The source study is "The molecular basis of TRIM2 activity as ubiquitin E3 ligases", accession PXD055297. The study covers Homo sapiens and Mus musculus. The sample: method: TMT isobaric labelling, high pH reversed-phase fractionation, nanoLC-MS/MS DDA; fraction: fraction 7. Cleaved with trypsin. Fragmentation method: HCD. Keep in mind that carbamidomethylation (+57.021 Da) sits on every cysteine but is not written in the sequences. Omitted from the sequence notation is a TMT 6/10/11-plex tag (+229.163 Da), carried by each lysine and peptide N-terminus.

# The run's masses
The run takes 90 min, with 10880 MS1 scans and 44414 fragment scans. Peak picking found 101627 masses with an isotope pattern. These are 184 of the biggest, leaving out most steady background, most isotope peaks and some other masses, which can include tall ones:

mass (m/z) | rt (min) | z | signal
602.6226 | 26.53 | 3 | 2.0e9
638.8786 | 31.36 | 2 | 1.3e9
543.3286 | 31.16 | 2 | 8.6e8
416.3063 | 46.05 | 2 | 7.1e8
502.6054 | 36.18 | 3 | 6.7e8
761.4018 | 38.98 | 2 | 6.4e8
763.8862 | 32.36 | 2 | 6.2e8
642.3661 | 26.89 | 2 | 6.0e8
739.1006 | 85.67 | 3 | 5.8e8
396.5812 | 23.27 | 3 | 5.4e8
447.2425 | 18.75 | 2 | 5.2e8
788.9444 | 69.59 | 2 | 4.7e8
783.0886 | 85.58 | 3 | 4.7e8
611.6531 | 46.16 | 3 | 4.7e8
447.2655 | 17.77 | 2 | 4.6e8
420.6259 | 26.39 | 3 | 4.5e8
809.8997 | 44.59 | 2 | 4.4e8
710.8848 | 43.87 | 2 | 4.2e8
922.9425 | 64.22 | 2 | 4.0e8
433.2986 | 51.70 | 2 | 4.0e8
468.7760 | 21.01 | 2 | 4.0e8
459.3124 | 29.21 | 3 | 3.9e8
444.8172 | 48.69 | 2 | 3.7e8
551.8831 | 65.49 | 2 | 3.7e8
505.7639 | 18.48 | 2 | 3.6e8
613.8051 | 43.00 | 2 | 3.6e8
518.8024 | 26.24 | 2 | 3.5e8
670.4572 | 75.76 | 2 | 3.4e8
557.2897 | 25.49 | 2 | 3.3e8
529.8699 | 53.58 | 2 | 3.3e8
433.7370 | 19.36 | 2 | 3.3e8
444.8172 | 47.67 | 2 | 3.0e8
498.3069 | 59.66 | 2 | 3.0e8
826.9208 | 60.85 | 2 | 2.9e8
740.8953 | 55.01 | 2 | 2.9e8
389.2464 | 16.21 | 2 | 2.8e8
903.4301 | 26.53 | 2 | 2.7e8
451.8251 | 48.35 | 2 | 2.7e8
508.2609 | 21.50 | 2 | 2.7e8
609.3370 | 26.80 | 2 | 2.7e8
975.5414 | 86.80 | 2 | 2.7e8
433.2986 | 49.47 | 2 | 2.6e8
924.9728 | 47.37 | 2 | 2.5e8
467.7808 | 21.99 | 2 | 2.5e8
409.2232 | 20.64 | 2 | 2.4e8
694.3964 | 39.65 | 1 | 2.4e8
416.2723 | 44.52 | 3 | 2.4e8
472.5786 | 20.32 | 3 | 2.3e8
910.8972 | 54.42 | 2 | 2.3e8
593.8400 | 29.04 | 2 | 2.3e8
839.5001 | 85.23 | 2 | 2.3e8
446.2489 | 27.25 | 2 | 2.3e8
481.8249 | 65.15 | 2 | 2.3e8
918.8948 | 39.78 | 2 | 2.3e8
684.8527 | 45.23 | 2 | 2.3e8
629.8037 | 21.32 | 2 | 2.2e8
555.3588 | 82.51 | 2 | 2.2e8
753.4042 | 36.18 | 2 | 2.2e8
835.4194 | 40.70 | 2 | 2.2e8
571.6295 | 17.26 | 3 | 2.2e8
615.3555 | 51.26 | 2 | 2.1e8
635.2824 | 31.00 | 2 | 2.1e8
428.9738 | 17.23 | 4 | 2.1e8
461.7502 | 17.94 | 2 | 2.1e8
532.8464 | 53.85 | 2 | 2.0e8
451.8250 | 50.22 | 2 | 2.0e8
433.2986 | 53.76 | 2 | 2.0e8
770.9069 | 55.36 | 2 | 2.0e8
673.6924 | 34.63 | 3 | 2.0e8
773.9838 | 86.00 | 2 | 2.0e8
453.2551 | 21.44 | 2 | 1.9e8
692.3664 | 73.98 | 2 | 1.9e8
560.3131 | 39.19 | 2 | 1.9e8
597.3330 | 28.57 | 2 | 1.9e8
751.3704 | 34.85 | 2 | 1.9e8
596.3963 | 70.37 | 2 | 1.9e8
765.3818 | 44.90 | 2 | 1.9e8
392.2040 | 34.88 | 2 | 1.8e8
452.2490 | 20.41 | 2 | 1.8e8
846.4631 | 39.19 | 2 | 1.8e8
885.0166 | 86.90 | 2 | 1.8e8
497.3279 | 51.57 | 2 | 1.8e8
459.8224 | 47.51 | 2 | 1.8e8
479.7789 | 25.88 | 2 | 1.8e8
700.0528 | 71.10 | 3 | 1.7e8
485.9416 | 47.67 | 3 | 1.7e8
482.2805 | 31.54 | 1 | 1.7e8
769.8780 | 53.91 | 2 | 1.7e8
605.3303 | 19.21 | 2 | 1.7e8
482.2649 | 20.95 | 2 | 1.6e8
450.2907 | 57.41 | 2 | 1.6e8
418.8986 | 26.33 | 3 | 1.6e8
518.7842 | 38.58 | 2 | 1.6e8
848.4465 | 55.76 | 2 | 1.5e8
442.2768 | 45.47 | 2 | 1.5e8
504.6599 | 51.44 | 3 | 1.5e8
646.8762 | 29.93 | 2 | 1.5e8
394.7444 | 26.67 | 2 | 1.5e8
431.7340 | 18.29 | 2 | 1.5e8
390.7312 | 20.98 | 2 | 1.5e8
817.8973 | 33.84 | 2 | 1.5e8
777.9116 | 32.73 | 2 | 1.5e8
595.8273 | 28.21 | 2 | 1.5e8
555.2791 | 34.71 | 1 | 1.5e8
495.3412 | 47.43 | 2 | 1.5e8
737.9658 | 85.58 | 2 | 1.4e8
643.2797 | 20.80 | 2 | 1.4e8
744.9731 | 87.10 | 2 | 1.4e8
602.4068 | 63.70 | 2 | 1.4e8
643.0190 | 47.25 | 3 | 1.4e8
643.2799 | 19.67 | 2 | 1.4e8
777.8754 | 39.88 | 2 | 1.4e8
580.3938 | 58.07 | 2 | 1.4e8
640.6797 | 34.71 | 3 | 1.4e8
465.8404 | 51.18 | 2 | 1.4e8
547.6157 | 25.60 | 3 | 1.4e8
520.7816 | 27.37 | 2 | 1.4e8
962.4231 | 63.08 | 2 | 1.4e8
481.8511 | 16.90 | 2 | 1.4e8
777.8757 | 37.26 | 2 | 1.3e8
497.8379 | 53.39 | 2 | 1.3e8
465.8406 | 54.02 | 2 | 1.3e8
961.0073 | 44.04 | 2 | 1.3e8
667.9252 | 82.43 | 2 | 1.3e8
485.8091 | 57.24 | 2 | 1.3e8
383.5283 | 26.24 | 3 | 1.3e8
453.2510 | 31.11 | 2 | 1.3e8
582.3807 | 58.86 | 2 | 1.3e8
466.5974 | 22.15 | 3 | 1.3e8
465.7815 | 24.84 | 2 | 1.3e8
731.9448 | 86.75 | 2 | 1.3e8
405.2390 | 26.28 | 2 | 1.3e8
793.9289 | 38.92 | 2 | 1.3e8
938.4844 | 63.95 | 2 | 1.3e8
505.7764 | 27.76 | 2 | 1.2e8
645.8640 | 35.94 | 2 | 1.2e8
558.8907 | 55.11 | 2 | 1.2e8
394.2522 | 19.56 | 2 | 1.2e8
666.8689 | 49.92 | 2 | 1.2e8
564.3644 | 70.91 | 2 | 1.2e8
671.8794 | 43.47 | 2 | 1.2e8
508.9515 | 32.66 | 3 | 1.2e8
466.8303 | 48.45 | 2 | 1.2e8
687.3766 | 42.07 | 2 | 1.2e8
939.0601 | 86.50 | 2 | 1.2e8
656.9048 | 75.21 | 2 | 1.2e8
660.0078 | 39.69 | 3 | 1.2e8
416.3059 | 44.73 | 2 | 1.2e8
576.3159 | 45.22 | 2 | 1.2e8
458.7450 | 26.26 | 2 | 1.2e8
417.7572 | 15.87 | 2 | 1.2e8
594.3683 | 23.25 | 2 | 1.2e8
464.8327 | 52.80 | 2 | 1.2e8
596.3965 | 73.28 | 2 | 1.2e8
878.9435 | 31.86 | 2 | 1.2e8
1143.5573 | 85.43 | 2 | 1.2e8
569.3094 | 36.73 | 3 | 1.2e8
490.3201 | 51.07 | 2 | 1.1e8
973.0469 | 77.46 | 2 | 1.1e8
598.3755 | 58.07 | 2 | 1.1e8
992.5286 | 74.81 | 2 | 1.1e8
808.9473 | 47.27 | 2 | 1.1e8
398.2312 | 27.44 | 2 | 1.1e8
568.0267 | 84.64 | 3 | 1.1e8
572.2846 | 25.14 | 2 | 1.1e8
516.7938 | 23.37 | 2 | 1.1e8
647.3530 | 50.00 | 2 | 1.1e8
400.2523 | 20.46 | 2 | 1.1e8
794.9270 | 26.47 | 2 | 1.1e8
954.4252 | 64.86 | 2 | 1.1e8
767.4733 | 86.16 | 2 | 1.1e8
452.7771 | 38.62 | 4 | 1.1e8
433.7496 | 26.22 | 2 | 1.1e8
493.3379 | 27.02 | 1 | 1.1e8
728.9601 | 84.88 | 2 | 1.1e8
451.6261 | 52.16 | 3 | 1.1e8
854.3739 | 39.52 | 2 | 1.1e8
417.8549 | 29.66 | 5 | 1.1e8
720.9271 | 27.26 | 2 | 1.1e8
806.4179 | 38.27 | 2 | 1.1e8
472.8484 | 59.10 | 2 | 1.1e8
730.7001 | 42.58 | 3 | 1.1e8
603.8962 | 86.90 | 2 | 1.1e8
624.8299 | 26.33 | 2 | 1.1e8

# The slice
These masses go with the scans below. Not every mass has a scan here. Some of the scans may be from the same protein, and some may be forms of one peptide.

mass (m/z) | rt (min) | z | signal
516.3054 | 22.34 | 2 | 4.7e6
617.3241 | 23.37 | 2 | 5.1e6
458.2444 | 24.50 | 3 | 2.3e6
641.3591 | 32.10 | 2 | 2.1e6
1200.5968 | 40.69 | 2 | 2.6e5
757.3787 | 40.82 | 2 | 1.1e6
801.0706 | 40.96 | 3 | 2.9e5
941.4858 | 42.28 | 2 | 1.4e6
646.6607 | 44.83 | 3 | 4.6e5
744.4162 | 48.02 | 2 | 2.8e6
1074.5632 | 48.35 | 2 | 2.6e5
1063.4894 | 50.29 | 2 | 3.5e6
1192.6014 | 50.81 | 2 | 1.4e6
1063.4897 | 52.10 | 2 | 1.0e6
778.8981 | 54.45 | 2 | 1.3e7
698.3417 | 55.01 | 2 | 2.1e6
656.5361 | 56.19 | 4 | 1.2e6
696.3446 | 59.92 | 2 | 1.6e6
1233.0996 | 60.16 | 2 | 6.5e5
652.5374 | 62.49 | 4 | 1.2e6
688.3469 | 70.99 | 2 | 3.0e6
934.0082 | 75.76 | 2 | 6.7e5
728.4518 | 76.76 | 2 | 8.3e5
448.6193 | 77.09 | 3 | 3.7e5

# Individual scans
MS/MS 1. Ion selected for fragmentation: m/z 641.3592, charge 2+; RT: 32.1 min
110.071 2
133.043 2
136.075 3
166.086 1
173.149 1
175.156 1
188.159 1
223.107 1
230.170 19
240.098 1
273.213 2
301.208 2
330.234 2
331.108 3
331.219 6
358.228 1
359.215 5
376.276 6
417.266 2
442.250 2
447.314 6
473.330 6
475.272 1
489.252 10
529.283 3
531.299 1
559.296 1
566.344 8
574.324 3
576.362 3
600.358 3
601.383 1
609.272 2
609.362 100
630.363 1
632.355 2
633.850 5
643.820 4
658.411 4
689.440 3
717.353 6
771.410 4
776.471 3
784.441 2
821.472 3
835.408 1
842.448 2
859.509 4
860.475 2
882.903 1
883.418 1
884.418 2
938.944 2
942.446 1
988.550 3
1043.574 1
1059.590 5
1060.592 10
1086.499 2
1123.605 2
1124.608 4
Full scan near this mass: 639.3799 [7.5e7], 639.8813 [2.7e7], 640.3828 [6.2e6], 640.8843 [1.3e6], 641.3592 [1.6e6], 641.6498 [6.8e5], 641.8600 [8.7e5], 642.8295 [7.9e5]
Assignment: EM[+15.9949]SLEAK (0.90)
From: Zinc finger protein 512 (Znf512, Q69Z99)
What each peak is:
ion	m/z
y1	376.276
y2	447.314
y3	576.362
y4	689.440
y5	776.471
b1	359.215
b5	835.408
y6-CH4SO	859.509
b2-CH4SO	442.250
b3-CH4SO	529.283
b5-CH4SO	771.410
b6-CH4SO	842.448
a1	331.219
parent-CH4SO^2	609.362
parent-H2O^2	632.355
whole tag	230.170

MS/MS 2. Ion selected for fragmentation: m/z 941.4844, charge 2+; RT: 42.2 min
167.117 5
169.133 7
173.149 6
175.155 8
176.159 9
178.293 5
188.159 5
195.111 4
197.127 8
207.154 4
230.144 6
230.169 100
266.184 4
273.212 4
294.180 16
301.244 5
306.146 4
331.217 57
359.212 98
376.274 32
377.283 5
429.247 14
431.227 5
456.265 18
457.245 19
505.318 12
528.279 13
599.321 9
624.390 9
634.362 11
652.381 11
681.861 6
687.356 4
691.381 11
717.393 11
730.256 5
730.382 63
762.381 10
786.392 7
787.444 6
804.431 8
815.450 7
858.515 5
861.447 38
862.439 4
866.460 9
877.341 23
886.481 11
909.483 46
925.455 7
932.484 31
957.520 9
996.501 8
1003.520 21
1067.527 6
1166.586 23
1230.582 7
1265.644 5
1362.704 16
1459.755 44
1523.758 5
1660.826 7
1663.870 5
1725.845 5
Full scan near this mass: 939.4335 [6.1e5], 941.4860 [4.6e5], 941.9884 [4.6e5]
Assignment: EPPVYAAGSM[+15.9949]EEK (0.99)
From: Zinc finger protein 512 (Znf512, Q69Z99)
What each peak is:
ion	m/z
y1	376.274
y2	505.318
y3	634.362
y6	925.455
y8	1067.527
y9	1230.582
y12	1523.758
y12^2	762.381
b1	359.212
b2	456.265
b4	652.381
b5	815.450
b6	886.481
b7	957.520
y4-CH4SO	717.393
y5-CH4SO	804.431
y6-CH4SO	861.447
y8-CH4SO	1003.520
y9-CH4SO	1166.586
y11-CH4SO	1362.704
y12-CH4SO	1459.755
y12-CH4SO^2	730.382
a1	331.217
a4	624.390
parent-CH4SO^2	909.483
parent-H2O^2	932.484
internal PPV	294.180
internal YAA	306.146
internal PVYA	431.227
internal PPVY	457.245
internal PPVYA	528.279
internal PPVYAA	599.321
whole tag	230.169

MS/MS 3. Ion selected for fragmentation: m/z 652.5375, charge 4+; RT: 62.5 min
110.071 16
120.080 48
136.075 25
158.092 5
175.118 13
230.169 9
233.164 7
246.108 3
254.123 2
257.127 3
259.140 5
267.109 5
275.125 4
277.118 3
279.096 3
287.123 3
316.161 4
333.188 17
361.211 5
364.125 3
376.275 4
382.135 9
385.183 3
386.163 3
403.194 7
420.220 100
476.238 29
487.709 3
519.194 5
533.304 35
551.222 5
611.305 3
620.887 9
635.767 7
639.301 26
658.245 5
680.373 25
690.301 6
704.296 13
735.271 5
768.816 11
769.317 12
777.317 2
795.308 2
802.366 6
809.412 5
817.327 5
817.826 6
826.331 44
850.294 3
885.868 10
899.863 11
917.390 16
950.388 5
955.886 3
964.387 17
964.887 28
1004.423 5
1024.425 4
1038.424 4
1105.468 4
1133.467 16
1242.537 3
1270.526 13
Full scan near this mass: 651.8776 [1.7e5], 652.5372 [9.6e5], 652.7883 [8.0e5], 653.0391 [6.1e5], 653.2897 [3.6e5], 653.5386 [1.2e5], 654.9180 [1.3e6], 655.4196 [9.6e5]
Assignment: MDYYDSEHHEDFEFISGTR (0.99)
From: Bifunctional 3'-phosphoadenosine 5'-phosphosulfate synthase 1 (Papss1, Q60967)
What each peak is:
ion	m/z
y1	175.118
y3	333.188
y4	420.220
y5	533.304
y6	680.373
y7	809.412
b1	361.211
b2	476.238
b3	639.301
b4	802.366
b5	917.390
b6	1004.423
b7	1133.467
b8	1270.526
b8^2	635.767
b9^2	704.296
b10^2	768.816
b11^2	826.331
b11^3	551.222
b12^2	899.863
b13^2	964.387
y1-NH3	158.092
y2-NH3	259.140
y3-NH3	316.161
y4-NH3	403.194
b11-H2O^2	817.327
a3	611.305
a7	1105.468
a8	1242.537
internal SGT	246.108
internal EH	267.109
internal HH	275.125
internal FE	277.118
internal DY	279.096
internal HED-H2O	364.125
internal HED	382.135
internal HHED	519.194
immonium H	110.071
immonium F	120.080
immonium Y	136.075
whole tag	230.169
b10^2 13C	769.317
b11-H2O^2 13C	817.826
b13^2 13C	964.887

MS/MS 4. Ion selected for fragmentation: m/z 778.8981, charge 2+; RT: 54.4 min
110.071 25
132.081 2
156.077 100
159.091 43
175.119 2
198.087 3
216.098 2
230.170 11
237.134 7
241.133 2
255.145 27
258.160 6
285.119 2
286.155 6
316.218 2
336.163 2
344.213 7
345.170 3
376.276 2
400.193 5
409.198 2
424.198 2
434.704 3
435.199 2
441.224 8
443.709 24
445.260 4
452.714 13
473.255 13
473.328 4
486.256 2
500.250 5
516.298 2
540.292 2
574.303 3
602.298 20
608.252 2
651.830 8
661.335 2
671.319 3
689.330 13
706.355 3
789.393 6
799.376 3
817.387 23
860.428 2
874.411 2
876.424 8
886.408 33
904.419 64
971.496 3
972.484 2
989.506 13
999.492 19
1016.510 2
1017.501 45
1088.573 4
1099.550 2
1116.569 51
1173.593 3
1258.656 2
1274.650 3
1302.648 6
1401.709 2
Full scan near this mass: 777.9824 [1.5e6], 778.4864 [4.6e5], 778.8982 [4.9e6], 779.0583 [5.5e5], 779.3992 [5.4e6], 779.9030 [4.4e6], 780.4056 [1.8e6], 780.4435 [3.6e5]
Assignment: NEESQSIVWVH (0.99)
From: Ataxin-10 (Atxn10, P28658)
What each peak is:
ion	m/z
y1	156.077
y2	255.145
y3	441.224
y4	540.292
b1	344.213
b2	473.255
b3	602.298
b4	689.330
b5	817.387
b6	904.419
b7	1017.501
b8	1116.569
b9	1302.648
b10	1401.709
y2-H2O	237.134
b4-H2O	671.319
b5-H2O	799.376
b6-H2O	886.408
b7-H2O	999.492
b8-NH3	1099.550
a1	316.218
a2	445.260
a3	574.303
a4	661.335
a5	789.393
a6	876.424
a7	989.506
a8	1088.573
a9	1274.650
internal SQ-H2O	198.087
internal SQ	216.098
internal VW-CO	258.160
internal VW	286.155
immonium H	110.071
immonium W	159.091
whole tag	230.170

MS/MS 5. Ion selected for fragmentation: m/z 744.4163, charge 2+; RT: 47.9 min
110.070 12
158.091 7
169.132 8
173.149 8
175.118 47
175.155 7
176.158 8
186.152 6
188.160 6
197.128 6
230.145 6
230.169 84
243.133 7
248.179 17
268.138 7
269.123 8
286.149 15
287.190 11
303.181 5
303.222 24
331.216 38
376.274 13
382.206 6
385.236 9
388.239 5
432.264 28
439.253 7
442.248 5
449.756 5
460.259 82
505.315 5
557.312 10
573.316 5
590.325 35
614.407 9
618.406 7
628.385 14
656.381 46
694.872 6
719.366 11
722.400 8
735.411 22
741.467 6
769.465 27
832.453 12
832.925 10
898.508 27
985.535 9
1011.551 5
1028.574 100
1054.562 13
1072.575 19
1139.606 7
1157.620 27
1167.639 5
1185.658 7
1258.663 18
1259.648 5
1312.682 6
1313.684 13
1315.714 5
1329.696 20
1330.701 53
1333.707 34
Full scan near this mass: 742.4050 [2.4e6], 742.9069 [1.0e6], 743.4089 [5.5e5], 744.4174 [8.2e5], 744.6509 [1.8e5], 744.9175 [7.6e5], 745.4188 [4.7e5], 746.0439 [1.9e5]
Assignment: TEPVLESSLQR (0.99)
From: Traf2 and NCK-interacting protein kinase (Tnik, P83510)
What each peak is:
ion	m/z
y1	175.118
y2	303.181
y5	590.325
y6	719.366
y7	832.453
y9	1028.574
y10	1157.620
b1	331.216
b2	460.259
b3	557.312
b4	656.381
b5	769.465
b6	898.508
b7	985.535
b8	1072.575
b9	1185.658
y1-NH3	158.091
y2-NH3	286.149
y9-NH3	1011.551
y10-H2O	1139.606
b2-H2O	442.248
b8-H2O	1054.562
b9-H2O	1167.639
a1	303.222
a2	432.264
a4	628.385
a5	741.467
parent-H2O^2	735.411
internal PV-CO	169.132
internal PV	197.128
internal LE	243.133
internal EPVL	439.253
whole tag	230.169

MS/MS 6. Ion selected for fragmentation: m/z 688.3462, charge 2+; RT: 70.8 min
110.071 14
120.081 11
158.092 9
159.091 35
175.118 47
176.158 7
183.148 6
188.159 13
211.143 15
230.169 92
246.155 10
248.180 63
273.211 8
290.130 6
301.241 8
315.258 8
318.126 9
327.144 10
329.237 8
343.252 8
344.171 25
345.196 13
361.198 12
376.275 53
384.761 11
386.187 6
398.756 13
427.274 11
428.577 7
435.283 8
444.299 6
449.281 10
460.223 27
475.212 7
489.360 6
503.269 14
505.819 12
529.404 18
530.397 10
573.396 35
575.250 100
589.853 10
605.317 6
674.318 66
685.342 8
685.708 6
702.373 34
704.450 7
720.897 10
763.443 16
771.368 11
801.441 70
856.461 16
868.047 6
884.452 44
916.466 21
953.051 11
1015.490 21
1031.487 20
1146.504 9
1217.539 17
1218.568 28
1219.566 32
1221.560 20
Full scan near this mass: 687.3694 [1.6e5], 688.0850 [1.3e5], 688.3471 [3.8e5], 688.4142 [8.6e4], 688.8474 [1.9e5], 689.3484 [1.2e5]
Assignment: DDDVPLMWR (0.99)
From: Bifunctional 3'-phosphoadenosine 5'-phosphosulfate synthase 1 (Papss1, Q60967)
What each peak is:
ion	m/z
y1	175.118
y2	361.198
y4	605.317
y5	702.373
y6	801.441
y7	916.466
y8	1031.487
b1	345.196
b2	460.223
b3	575.250
b4	674.318
b5	771.368
b6	884.452
b7	1015.490
y1-NH3	158.092
y2-NH3	344.171
y3-NH3	475.212
y5-NH3	685.342
a6	856.461
internal PL-CO	183.148
internal PL	211.143
internal MW-CO	290.130
internal MW	318.126
immonium W	159.091
whole tag	230.169

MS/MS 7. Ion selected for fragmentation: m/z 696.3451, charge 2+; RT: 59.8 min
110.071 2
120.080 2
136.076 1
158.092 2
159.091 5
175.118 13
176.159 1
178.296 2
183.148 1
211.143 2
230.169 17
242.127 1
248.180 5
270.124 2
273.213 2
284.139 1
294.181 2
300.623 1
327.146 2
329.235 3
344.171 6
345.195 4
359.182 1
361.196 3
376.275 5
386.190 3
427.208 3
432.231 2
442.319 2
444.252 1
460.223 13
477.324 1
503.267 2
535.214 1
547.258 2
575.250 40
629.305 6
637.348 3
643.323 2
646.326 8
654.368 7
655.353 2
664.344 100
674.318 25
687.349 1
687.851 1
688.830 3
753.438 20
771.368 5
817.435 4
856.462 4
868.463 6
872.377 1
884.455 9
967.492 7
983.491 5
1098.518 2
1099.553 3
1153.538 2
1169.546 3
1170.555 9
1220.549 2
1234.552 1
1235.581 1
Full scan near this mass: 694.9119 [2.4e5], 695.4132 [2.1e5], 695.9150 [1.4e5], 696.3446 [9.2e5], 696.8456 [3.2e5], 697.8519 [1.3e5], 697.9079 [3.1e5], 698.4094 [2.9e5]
Relative to scan 6, the neutral mass is about 16.00 Da heavier. Recurring here: scan 6's b1, b2, b3, b4, b5, b6, y1 and y2. Shifted by that mass: scan 6's y6 to 817.435.
Assignment: DDDVPLM[+15.9949]WR (0.99)
From: Bifunctional 3'-phosphoadenosine 5'-phosphosulfate synthase 1 (Papss1, Q60967)
What each peak is:
ion	m/z
y1	175.118
y2	361.196
y6	817.435
b1	345.195
b2	460.223
b3	575.250
b4	674.318
b5	771.368
b6	884.455
y1-NH3	158.092
y2-NH3	344.171
y5-CH4SO	654.368
y6-CH4SO	753.438
y7-CH4SO	868.463
y8-CH4SO	983.491
b7-CH4SO	967.492
a2	432.231
a3	547.258
a4	646.326
a6	856.462
parent-CH4SO^2	664.344
immonium W	159.091
whole tag	230.169

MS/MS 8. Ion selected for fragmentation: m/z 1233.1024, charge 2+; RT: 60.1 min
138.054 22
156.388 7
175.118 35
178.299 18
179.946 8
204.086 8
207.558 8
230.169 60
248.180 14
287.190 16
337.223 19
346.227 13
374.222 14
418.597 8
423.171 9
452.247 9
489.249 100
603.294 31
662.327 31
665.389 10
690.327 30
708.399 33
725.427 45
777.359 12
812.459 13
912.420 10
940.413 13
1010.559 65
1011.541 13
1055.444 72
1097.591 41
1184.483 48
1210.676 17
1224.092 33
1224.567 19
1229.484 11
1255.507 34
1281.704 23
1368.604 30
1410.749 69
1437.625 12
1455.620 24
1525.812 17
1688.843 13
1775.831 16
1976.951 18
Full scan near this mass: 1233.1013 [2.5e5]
Assignment: GSDNSSYDEALSPTSPGPLSVR (0.99)
From: Polyhomeotic-like protein 1 (Phc1, Q64028)
What each peak is:
ion	m/z
y1	175.118
y7	725.427
y8	812.459
y10	1010.559
y11	1097.591
y12	1210.676
y13	1281.704
y14	1410.749
y16	1688.843
y19	1976.951
b1	287.190
b2	374.222
b3	489.249
b4	603.294
b5	690.327
b6	777.359
b7	940.413
b8	1055.444
b9	1184.483
b10	1255.507
b11	1368.604
b12	1455.620
y7-NH3	708.399
b12-H2O	1437.625
a2	346.227
a5	662.327
a7	912.420
parent-H2O^2	1224.092
internal PGPLS	452.247
whole tag	230.169

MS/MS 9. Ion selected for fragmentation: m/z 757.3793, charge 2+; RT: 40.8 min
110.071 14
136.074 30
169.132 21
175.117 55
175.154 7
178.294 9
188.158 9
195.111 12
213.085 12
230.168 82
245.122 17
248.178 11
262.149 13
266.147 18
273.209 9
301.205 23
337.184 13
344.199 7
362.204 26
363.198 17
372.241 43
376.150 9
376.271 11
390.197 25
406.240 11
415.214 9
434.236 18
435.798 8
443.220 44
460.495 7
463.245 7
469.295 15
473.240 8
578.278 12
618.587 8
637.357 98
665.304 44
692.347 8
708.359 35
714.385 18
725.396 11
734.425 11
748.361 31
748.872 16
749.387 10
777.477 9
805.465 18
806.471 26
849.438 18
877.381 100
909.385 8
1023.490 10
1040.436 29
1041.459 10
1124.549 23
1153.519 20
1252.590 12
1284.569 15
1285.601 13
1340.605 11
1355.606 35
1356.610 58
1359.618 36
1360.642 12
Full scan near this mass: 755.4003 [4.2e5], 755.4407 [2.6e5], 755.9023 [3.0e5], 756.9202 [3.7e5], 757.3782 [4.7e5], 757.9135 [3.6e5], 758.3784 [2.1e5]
Assignment: CTSSPDYLVSR (0.99)
From: Huntingtin-interacting protein 1-related protein (Hip1r, Q9JKY5)
What each peak is:
ion	m/z
y1	175.117
y2	262.149
y5	637.357
y7	849.438
y9	1023.490
y10	1124.549
b1	390.197
b3	578.278
b4	665.304
b6	877.381
b7	1040.436
b8	1153.519
b9	1252.590
y2-NH3	245.122
b2-H2O	473.240
a1	362.204
a2	463.245
parent-H2O^2	748.361
parent-NH3^2	748.872
internal PD	213.085
immonium Y	136.074
whole tag	230.168

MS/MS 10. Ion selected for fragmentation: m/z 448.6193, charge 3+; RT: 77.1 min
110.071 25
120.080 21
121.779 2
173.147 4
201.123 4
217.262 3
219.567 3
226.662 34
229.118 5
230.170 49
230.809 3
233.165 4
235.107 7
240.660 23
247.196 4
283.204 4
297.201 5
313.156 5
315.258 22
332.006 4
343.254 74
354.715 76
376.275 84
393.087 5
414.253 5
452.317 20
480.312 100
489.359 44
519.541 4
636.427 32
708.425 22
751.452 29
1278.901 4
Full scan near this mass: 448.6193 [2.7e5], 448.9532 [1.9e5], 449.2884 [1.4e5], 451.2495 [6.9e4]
Assignment: IHLDFLK (0.99)
From: Platelet-derived growth factor receptor alpha (Pdgfra, P26618)
What each peak is:
ion	m/z
y1	376.275
y2	489.359
y3	636.427
y4	751.452
b1	343.254
b2	480.312
b2^2	240.660
b3^2	297.201
b4	708.425
b4^2	354.715
a1	315.258
a2	452.317
internal LD-CO	201.123
internal LD	229.118
immonium H	110.071
immonium F	120.080
whole tag	230.170

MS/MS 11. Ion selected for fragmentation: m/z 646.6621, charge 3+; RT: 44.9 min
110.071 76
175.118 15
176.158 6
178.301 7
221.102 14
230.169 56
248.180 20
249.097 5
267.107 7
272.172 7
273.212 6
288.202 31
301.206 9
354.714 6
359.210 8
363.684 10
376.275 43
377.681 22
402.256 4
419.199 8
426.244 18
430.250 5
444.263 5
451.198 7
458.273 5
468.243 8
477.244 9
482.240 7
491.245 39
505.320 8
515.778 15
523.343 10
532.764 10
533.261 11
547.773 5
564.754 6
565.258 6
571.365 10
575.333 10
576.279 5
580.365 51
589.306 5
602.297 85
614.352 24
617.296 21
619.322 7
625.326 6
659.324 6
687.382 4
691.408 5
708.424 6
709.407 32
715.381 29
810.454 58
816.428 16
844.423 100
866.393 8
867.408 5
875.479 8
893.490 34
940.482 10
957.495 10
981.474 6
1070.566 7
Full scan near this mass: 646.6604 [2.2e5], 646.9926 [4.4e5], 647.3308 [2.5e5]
Assignment: AEGDIEHM[+15.9949]TEGFK (0.99)
From: Ataxin-10 (Atxn10, P28658)
What each peak is:
ion	m/z
y1	376.275
y2	523.343
y3	580.365
y4	709.407
y5	810.454
y6	957.495
y7^2	547.773
b1	301.206
b2	430.250
b4	602.297
b5	715.381
b6	844.423
b7	981.474
b7^2	491.245
y6-CH4SO	893.490
y7-CH4SO^2	515.778
b7-H2O^2	482.240
a1	273.212
a2	402.256
a5	687.382
a6	816.428
parent-CH4SO^3	625.326
internal EH-H2O	249.097
internal EH	267.107
immonium H	110.071
whole tag	230.169

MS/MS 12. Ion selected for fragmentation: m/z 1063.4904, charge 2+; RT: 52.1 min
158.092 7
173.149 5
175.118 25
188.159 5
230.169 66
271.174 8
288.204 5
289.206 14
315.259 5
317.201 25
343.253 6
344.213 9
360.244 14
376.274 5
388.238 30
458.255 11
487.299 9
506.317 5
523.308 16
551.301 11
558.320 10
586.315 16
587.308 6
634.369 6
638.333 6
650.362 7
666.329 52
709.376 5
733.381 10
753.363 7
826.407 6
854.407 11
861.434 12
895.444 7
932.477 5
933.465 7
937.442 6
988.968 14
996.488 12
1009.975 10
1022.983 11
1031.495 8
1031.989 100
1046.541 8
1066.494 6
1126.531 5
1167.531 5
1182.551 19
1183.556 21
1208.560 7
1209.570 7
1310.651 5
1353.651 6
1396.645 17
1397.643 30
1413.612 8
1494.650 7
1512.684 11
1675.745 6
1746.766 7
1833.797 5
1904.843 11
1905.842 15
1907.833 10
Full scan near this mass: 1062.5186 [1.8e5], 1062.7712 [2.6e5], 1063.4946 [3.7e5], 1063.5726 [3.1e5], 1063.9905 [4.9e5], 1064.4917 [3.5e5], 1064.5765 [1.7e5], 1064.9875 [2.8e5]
Assignment: SAYDSTM[+15.9949]ETMNYAQIR (0.99)
From: ATP-citrate synthase (Acly, Q91V92)
What each peak is:
ion	m/z
y1	175.118
y2	288.204
y4	487.299
y5	650.362
y7	895.444
y8	996.488
b1	317.201
b2	388.238
b3	551.301
b4	666.329
b5	753.363
b6	854.407
y1-NH3	158.092
y2-NH3	271.174
y12-CH4SO	1396.645
b7-CH4SO	937.442
b8-CH4SO	1066.494
b9-CH4SO	1167.531
a1	289.206
a2	360.244
a3	523.308
a4	638.333
a6	826.407
parent-CH4SO^2	1031.495
whole tag	230.169

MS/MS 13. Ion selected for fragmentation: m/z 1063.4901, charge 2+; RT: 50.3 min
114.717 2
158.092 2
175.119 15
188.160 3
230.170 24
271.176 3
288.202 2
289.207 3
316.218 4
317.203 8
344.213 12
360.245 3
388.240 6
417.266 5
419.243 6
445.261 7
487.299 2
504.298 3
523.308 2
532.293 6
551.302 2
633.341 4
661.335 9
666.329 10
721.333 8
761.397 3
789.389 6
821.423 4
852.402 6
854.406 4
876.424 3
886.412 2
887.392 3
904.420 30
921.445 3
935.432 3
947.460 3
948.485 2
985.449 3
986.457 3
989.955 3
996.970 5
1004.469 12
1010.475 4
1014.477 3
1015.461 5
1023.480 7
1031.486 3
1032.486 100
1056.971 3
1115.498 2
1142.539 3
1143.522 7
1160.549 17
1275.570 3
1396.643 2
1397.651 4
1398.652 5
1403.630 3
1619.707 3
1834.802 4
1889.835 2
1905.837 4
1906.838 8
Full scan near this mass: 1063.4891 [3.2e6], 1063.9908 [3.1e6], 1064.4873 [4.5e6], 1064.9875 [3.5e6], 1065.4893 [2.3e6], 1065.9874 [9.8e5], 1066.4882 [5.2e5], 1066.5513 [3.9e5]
The same precursor as scan 12, but 2 min earlier. A modification may sit on another residue here, which would move the fragments between the two sites. The peaks in common include that scan's b1, b2, b3, b4, b6, y1, y2 and y4.
Assignment: SAYDSTMETM[+15.9949]NYAQIR (0.90); or SAYDSTM[+15.9949]ETMNYAQIR (0.05)
These differ only in where the modification sits.
From: ATP-citrate synthase (Acly, Q91V92)
What each peak is for the leading candidate:
ion	m/z
y1	175.119
y2	288.202
y4	487.299
b1	317.203
b2	388.240
b3	551.302
b4	666.329
b6	854.406
b7	985.449
y1-NH3	158.092
y2-NH3	271.176
y5-NH3	633.341
y8-CH4SO	948.485
y12-CH4SO	1396.643
a1	289.207
a2	360.245
a3	523.308
parent-CH4SO^2	1031.486
whole tag	230.170

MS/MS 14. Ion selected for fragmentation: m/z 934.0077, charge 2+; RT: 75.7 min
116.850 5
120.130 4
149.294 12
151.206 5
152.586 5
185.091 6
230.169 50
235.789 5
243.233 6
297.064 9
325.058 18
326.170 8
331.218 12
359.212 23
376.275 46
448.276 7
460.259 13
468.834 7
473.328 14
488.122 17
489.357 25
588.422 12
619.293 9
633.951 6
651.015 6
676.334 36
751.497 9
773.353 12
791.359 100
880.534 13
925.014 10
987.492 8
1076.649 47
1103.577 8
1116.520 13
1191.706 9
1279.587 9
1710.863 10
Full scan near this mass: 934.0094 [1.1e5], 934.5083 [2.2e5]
Assignment: ETTDDPVEYVLK (0.99)
From: Hydroxylysine kinase (Hykk, Q5U5V2)
What each peak is:
ion	m/z
y1	376.275
y2	489.357
y3	588.422
y4	751.497
y5	880.534
y7	1076.649
b1	359.212
b2	460.259
b4	676.334
b5	791.359
b7	987.492
b8	1116.520
b9	1279.587
b5-H2O	773.353
a1	331.218
parent-H2O^2	925.014
internal PVE	326.170
whole tag	230.169

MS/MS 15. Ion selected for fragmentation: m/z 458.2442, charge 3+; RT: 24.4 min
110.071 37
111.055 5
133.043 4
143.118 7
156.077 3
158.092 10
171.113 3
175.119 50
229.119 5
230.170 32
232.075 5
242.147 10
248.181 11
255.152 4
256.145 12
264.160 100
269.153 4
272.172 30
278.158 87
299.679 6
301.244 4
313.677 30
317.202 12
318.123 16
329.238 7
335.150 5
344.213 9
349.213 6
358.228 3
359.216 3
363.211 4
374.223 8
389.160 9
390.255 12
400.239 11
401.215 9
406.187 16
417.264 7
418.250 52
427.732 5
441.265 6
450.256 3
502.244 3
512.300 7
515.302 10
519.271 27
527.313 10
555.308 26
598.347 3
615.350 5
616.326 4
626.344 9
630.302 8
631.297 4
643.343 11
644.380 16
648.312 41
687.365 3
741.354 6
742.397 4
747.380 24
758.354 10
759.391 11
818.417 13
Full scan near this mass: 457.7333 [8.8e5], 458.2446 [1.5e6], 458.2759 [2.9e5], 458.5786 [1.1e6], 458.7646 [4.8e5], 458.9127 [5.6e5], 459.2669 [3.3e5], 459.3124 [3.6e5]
Assignment: STHAVELACR (0.99)
From: Ataxin-10 (Atxn10, P28658)
What each peak is:
ion	m/z
y1	175.119
y2	335.150
y3	406.187
y4	519.271
y5	648.312
y6	747.380
y7	818.417
b1	317.202
b2	418.250
b3	555.308
b3^2	278.158
b4	626.344
b4^2	313.677
b5^2	363.211
b6^2	427.732
y1-NH3	158.092
y2-NH3	318.123
y3-NH3	389.160
y4-NH3	502.244
y5-H2O	630.302
b2-H2O	400.239
b3-H2O^2	269.153
a2	390.255
a3	527.313
a4	598.347
internal AV-CO	143.118
internal AV	171.113
internal VE	229.119
internal AC	232.075
immonium H	110.071
immonium C(cam)	133.043
whole tag	230.170

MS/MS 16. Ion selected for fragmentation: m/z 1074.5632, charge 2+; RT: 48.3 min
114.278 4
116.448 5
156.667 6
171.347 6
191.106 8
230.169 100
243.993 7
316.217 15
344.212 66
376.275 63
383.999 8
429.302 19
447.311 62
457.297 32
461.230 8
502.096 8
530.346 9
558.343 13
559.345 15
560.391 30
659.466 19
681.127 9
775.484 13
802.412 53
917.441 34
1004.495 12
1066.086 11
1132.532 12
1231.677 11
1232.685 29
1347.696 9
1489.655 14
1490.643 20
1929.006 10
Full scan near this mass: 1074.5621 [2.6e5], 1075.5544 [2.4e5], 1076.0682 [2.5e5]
Assignment: NLTEDN[+0.9840]SQNQDVIAK (0.99)
From: Ataxin-10 (Atxn10, P28658)
What each peak is:
ion	m/z
y1	376.275
y2	447.311
y3	560.391
y4	659.466
y9	1231.677
b1	344.212
b2	457.297
b3	558.343
b5	802.412
b6	917.441
b8	1132.532
b11	1489.655
a1	316.217
a2	429.302
a3	530.346
whole tag	230.169

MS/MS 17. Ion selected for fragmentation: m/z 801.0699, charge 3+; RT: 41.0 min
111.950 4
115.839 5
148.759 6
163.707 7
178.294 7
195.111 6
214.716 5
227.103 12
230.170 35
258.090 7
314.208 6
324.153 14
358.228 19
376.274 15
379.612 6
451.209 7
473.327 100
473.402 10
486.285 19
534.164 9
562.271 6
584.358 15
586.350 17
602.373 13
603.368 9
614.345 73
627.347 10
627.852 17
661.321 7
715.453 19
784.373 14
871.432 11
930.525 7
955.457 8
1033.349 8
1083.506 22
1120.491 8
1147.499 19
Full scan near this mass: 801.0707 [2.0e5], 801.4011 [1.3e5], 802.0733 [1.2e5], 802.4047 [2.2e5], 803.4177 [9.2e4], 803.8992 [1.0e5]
Assignment: QQQPCM[+15.9949]EPPESQLEPK at M+1 (0.98)
From: Zinc finger protein 512 (Znf512, Q69Z99)
What each peak is:
ion	m/z
y1	376.274
y2	473.327
y3	602.373
y4	715.453
y9^2	627.347
b1	358.228
b2	486.285
b3	614.345
b5	871.432
b7	1147.499
y3-H2O	584.358
b7-CH4SO	1083.506
a3	586.350
internal PP	195.111
internal EP	227.103
internal PC	258.090
internal EPP	324.153
internal PCM[+15.9949]E	534.164
whole tag	230.170
y9^2 13C	627.852

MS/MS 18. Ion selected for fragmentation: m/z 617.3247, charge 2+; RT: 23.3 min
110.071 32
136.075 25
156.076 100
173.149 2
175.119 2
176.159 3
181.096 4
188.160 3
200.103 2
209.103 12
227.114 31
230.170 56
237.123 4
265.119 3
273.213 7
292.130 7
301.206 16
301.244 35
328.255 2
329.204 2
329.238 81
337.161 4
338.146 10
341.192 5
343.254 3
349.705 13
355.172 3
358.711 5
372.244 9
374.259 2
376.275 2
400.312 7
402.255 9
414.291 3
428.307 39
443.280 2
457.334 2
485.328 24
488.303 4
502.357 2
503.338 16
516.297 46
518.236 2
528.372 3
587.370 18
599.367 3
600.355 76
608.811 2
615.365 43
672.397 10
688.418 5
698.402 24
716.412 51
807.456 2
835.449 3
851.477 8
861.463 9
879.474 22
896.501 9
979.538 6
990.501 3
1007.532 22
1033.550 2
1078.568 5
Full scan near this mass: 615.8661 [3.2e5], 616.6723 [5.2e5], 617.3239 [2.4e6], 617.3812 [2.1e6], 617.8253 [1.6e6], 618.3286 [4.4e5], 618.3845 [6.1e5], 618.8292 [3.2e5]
Assignment: ATNVTYQAH (0.99)
From: Bifunctional 3'-phosphoadenosine 5'-phosphosulfate synthase 1 (Papss1, Q60967)
What each peak is:
ion	m/z
y1	156.076
y2	227.114
y3	355.172
y4	518.236
b1	301.206
b2	402.255
b3	516.297
b4	615.365
b5	716.412
b6	879.474
b7	1007.532
b8	1078.568
y2-H2O	209.103
y3-H2O	337.161
y3-NH3	338.146
b5-H2O	698.402
b6-H2O	861.463
b7-NH3	990.501
a1	273.213
a2	374.259
a3	488.303
a4	587.370
a5	688.418
a6	851.477
a7	979.538
parent-NH3^2	608.811
internal QA	200.103
internal TY-CO	237.123
internal TY	265.119
internal YQ	292.130
immonium H	110.071
immonium Y	136.075
whole tag	230.170

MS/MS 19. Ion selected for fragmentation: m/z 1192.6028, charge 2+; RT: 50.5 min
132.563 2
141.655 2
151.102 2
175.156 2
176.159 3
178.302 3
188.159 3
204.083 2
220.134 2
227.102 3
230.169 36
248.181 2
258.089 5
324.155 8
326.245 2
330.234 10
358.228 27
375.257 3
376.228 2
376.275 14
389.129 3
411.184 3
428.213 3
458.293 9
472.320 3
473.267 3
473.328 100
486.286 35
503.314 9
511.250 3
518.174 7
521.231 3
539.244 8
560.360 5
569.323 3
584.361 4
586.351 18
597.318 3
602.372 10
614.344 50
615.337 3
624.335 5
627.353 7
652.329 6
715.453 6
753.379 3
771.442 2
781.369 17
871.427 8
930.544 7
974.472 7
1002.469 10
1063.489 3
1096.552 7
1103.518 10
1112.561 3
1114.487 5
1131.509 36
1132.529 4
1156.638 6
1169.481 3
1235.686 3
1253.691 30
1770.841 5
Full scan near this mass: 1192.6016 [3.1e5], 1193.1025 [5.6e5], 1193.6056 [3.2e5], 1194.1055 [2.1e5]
Assignment: QQQPCMEPPESQLEPK (0.99)
From: Zinc finger protein 512 (Znf512, Q69Z99)
What each peak is:
ion	m/z
y1	376.275
y2	473.328
y3	602.372
y4	715.453
y6	930.544
y8	1156.638
y9	1253.691
y9^2	627.353
y13	1770.841
b1	358.228
b2	486.286
b3	614.344
b5	871.427
b6	1002.469
b7	1131.509
y3-H2O	584.361
y9-H2O	1235.686
b3-NH3	597.318
b7-NH3	1114.487
a1	330.234
a2	458.293
a3	586.351
a6	974.472
a7	1103.518
internal EP	227.102
internal PC	258.089
internal EPP	324.155
internal PCM	389.129
internal PPES	411.184
internal PCME	518.174
internal PPESQ	539.244
internal PPESQL	652.329
whole tag	230.169

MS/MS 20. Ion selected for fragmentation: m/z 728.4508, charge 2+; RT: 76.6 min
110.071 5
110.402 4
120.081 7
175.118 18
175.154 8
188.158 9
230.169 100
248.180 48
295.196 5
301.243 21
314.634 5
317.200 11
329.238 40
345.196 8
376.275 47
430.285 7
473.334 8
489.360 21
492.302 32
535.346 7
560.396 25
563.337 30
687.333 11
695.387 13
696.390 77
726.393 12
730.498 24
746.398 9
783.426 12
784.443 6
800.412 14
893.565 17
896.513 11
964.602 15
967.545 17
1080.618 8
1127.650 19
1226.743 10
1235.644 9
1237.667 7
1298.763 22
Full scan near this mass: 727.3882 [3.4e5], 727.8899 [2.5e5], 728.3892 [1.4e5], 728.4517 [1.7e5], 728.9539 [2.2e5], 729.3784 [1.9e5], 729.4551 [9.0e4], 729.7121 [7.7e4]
Assignment: VYAYGLALK (0.99)
From: ADP-sugar pyrophosphatase (Nudt5, Q9JKX6)
What each peak is:
ion	m/z
y1	376.275
y2	489.360
y3	560.396
y5	730.498
y6	893.565
y7	964.602
b1	329.238
b2	492.302
b3	563.337
b4	726.393
b5	783.426
b6	896.513
b7	967.545
b8	1080.618
a1	301.243
a3	535.346
whole tag	230.169

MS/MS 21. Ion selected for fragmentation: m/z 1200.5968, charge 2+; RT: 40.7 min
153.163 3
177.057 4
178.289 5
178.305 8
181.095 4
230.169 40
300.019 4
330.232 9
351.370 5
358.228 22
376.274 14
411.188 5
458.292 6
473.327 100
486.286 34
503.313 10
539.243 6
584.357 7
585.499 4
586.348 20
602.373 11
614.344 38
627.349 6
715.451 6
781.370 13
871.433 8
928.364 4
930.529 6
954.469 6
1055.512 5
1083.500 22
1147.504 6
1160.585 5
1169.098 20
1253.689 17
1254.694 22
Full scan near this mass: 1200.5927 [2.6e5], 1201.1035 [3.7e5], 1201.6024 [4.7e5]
Compared with scan 19, this peptide measures about 15.99 Da heavier. The peaks in common include scan 19's b3, b5, y1, y2, y3, y4, y9 and y9^2. Moved by the same mass: scan 19's b7 to 1147.504.
Assignment: QQQPCM[+15.9949]EPPESQLEPK (0.99)
From: Zinc finger protein 512 (Znf512, Q69Z99)
What each peak is:
ion	m/z
y1	376.274
y2	473.327
y3	602.373
y4	715.451
y9	1253.689
y9^2	627.349
b1	358.228
b2	486.286
b3	614.344
b5	871.433
b7	1147.504
y3-H2O	584.357
b6-CH4SO	954.469
b7-CH4SO	1083.500
a1	330.232
a2	458.292
a3	586.348
internal PPES	411.188
internal PPESQ	539.243
whole tag	230.169
y9 13C	1254.694

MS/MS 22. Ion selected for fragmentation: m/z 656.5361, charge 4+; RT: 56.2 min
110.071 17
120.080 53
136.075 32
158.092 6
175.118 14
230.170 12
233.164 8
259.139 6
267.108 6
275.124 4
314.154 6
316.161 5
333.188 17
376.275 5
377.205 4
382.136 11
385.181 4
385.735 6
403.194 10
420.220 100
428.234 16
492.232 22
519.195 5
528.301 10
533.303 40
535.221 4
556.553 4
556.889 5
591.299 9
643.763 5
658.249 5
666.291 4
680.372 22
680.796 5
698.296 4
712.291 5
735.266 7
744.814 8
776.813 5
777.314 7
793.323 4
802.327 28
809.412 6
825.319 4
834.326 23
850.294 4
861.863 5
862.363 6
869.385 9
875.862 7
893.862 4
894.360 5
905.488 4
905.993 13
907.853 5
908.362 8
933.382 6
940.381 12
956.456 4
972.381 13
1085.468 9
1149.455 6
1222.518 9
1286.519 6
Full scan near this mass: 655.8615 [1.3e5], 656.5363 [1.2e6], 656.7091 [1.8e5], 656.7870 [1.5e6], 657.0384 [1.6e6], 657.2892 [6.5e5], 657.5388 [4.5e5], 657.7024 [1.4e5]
Compared with scan 3, this peptide measures about 15.99 Da heavier. Shared peaks include scan 3's y1, y3, y4, y5, y6 and y7. Shifted by that mass: that scan's b1 to 377.205, b2 to 492.232, b5 to 933.382, b7 to 1149.455, b8 to 1286.519.
Assignment: M[+15.9949]DYYDSEHHEDFEFISGTR (0.99)
From: Bifunctional 3'-phosphoadenosine 5'-phosphosulfate synthase 1 (Papss1, Q60967)
What each peak is:
ion	m/z
y1	175.118
y3	333.188
y4	420.220
y5	533.303
y6	680.372
y7	809.412
b1	377.205
b2	492.232
b5	933.382
b7	1149.455
b8	1286.519
b8^2	643.763
b9^2	712.291
b10^2	776.813
b11^2	834.326
b11^3	556.553
b12^2	907.853
b13^2	972.381
y1-NH3	158.092
y2-NH3	259.139
y3-NH3	316.161
y4-NH3	403.194
b2-CH4SO	428.234
b3-CH4SO	591.299
b5-CH4SO	869.385
b7-CH4SO	1085.468
b8-CH4SO	1222.518
b11-H2O^2	825.319
internal EH	267.108
internal HH	275.124
internal HED	382.136
internal HHED	519.195
immonium H	110.071
immonium F	120.080
immonium Y	136.075
whole tag	230.170
b11^3 13C	556.889
b10^2 13C	777.314
b12^2 13C	908.362

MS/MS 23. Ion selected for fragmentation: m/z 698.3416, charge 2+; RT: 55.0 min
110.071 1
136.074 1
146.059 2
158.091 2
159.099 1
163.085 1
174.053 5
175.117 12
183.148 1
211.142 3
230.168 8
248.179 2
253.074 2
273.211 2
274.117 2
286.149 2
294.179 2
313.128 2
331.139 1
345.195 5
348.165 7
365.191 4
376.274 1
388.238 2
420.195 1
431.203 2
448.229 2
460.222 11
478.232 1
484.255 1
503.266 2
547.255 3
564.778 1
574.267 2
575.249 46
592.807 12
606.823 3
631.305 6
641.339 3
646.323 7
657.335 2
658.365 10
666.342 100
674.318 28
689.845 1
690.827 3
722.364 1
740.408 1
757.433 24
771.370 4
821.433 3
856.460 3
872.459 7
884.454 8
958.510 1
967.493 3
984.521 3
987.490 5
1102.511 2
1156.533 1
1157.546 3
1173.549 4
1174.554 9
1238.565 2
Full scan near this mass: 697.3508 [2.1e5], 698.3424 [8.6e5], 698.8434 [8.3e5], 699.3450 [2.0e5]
Compared with scan 7, the neutral mass is about 3.99 Da heavier. The peaks in common include that scan's b1, b2, b3, b4, b5, b6 and y1. Shifted by that mass: scan 7's y2 to 365.191, y6 to 821.433.
Assignment: DDDVPLM[+15.9949]W[+3.9949]R (0.90)
From: Bifunctional 3'-phosphoadenosine 5'-phosphosulfate synthase 1 (Papss1, Q60967)
What each peak is:
ion	m/z
y1	175.117
y2	365.191
y5	722.364
y6	821.433
b1	345.195
b2	460.222
b3	575.249
b4	674.318
b5	771.370
b6	884.454
y1-NH3	158.091
y2-NH3	348.165
y3-CH4SO	448.229
y5-CH4SO	658.365
y6-CH4SO	757.433
y7-CH4SO	872.459
y8-CH4SO	987.490
b7-CH4SO	967.493
a3	547.255
a4	646.323
a6	856.460
parent-CH4SO^2	666.342
whole tag	230.168

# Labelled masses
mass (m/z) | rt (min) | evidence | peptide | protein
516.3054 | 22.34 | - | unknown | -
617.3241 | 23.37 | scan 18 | ATNVTYQAH | Papss1
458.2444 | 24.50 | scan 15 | STHAVELACR | Atxn10
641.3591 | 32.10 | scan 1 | EM[+15.9949]SLEAK | Znf512
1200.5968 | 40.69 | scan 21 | QQQPCM[+15.9949]EPPESQLEPK | Znf512
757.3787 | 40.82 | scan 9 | CTSSPDYLVSR | Hip1r
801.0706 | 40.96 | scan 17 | QQQPCM[+15.9949]EPPESQLEPK at M+1 | Znf512
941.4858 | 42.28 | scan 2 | EPPVYAAGSM[+15.9949]EEK | Znf512
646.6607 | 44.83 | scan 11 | AEGDIEHM[+15.9949]TEGFK | Atxn10
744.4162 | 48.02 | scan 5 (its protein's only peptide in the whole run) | TEPVLESSLQR | Tnik (rests on one peptide)
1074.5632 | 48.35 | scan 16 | NLTEDN[+0.9840]SQNQDVIAK | Atxn10
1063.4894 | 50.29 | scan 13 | SAYDSTMETM[+15.9949]NYAQIR (site uncertain) | Acly
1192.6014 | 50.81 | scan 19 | QQQPCMEPPESQLEPK | Znf512
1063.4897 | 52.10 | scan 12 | SAYDSTM[+15.9949]ETMNYAQIR | Acly
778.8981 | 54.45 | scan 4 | NEESQSIVWVH | Atxn10
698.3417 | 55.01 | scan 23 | DDDVPLM[+15.9949]W[+3.9949]R | Papss1
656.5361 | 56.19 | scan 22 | M[+15.9949]DYYDSEHHEDFEFISGTR | Papss1
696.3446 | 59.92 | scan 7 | DDDVPLM[+15.9949]WR | Papss1
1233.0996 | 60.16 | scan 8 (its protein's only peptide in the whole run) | GSDNSSYDEALSPTSPGPLSVR | Phc1 (rests on one peptide)
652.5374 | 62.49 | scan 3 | MDYYDSEHHEDFEFISGTR | Papss1
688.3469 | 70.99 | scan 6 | DDDVPLMWR | Papss1
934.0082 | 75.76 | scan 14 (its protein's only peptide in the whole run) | ETTDDPVEYVLK | Hykk (rests on one peptide)
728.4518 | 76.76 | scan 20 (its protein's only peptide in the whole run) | VYAYGLALK | Nudt5 (rests on one peptide)
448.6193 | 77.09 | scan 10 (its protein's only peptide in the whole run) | IHLDFLK | Pdgfra (rests on one peptide)

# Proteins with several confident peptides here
- Scans 1, 2, 17, 19 and 21: 3 peptides of Zinc finger protein 512 (Znf512, Q69Z99). These scans cover residues 149-161, 329-335 and 509-524 of its 562 residues.
- Scans 3, 6, 7, 18, 22 and 23: 3 peptides of Bifunctional 3'-phosphoadenosine 5'-phosphosulfate synthase 1 (Papss1, Q60967). These scans cover residues 25-33, 460-468 and 572-590 of its 624 residues.
- Scans 4, 11, 15 and 16: 4 peptides of Ataxin-10 (Atxn10, P28658). These scans cover residues 57-66, 146-156, 359-371 and 424-438 of its 475 residues.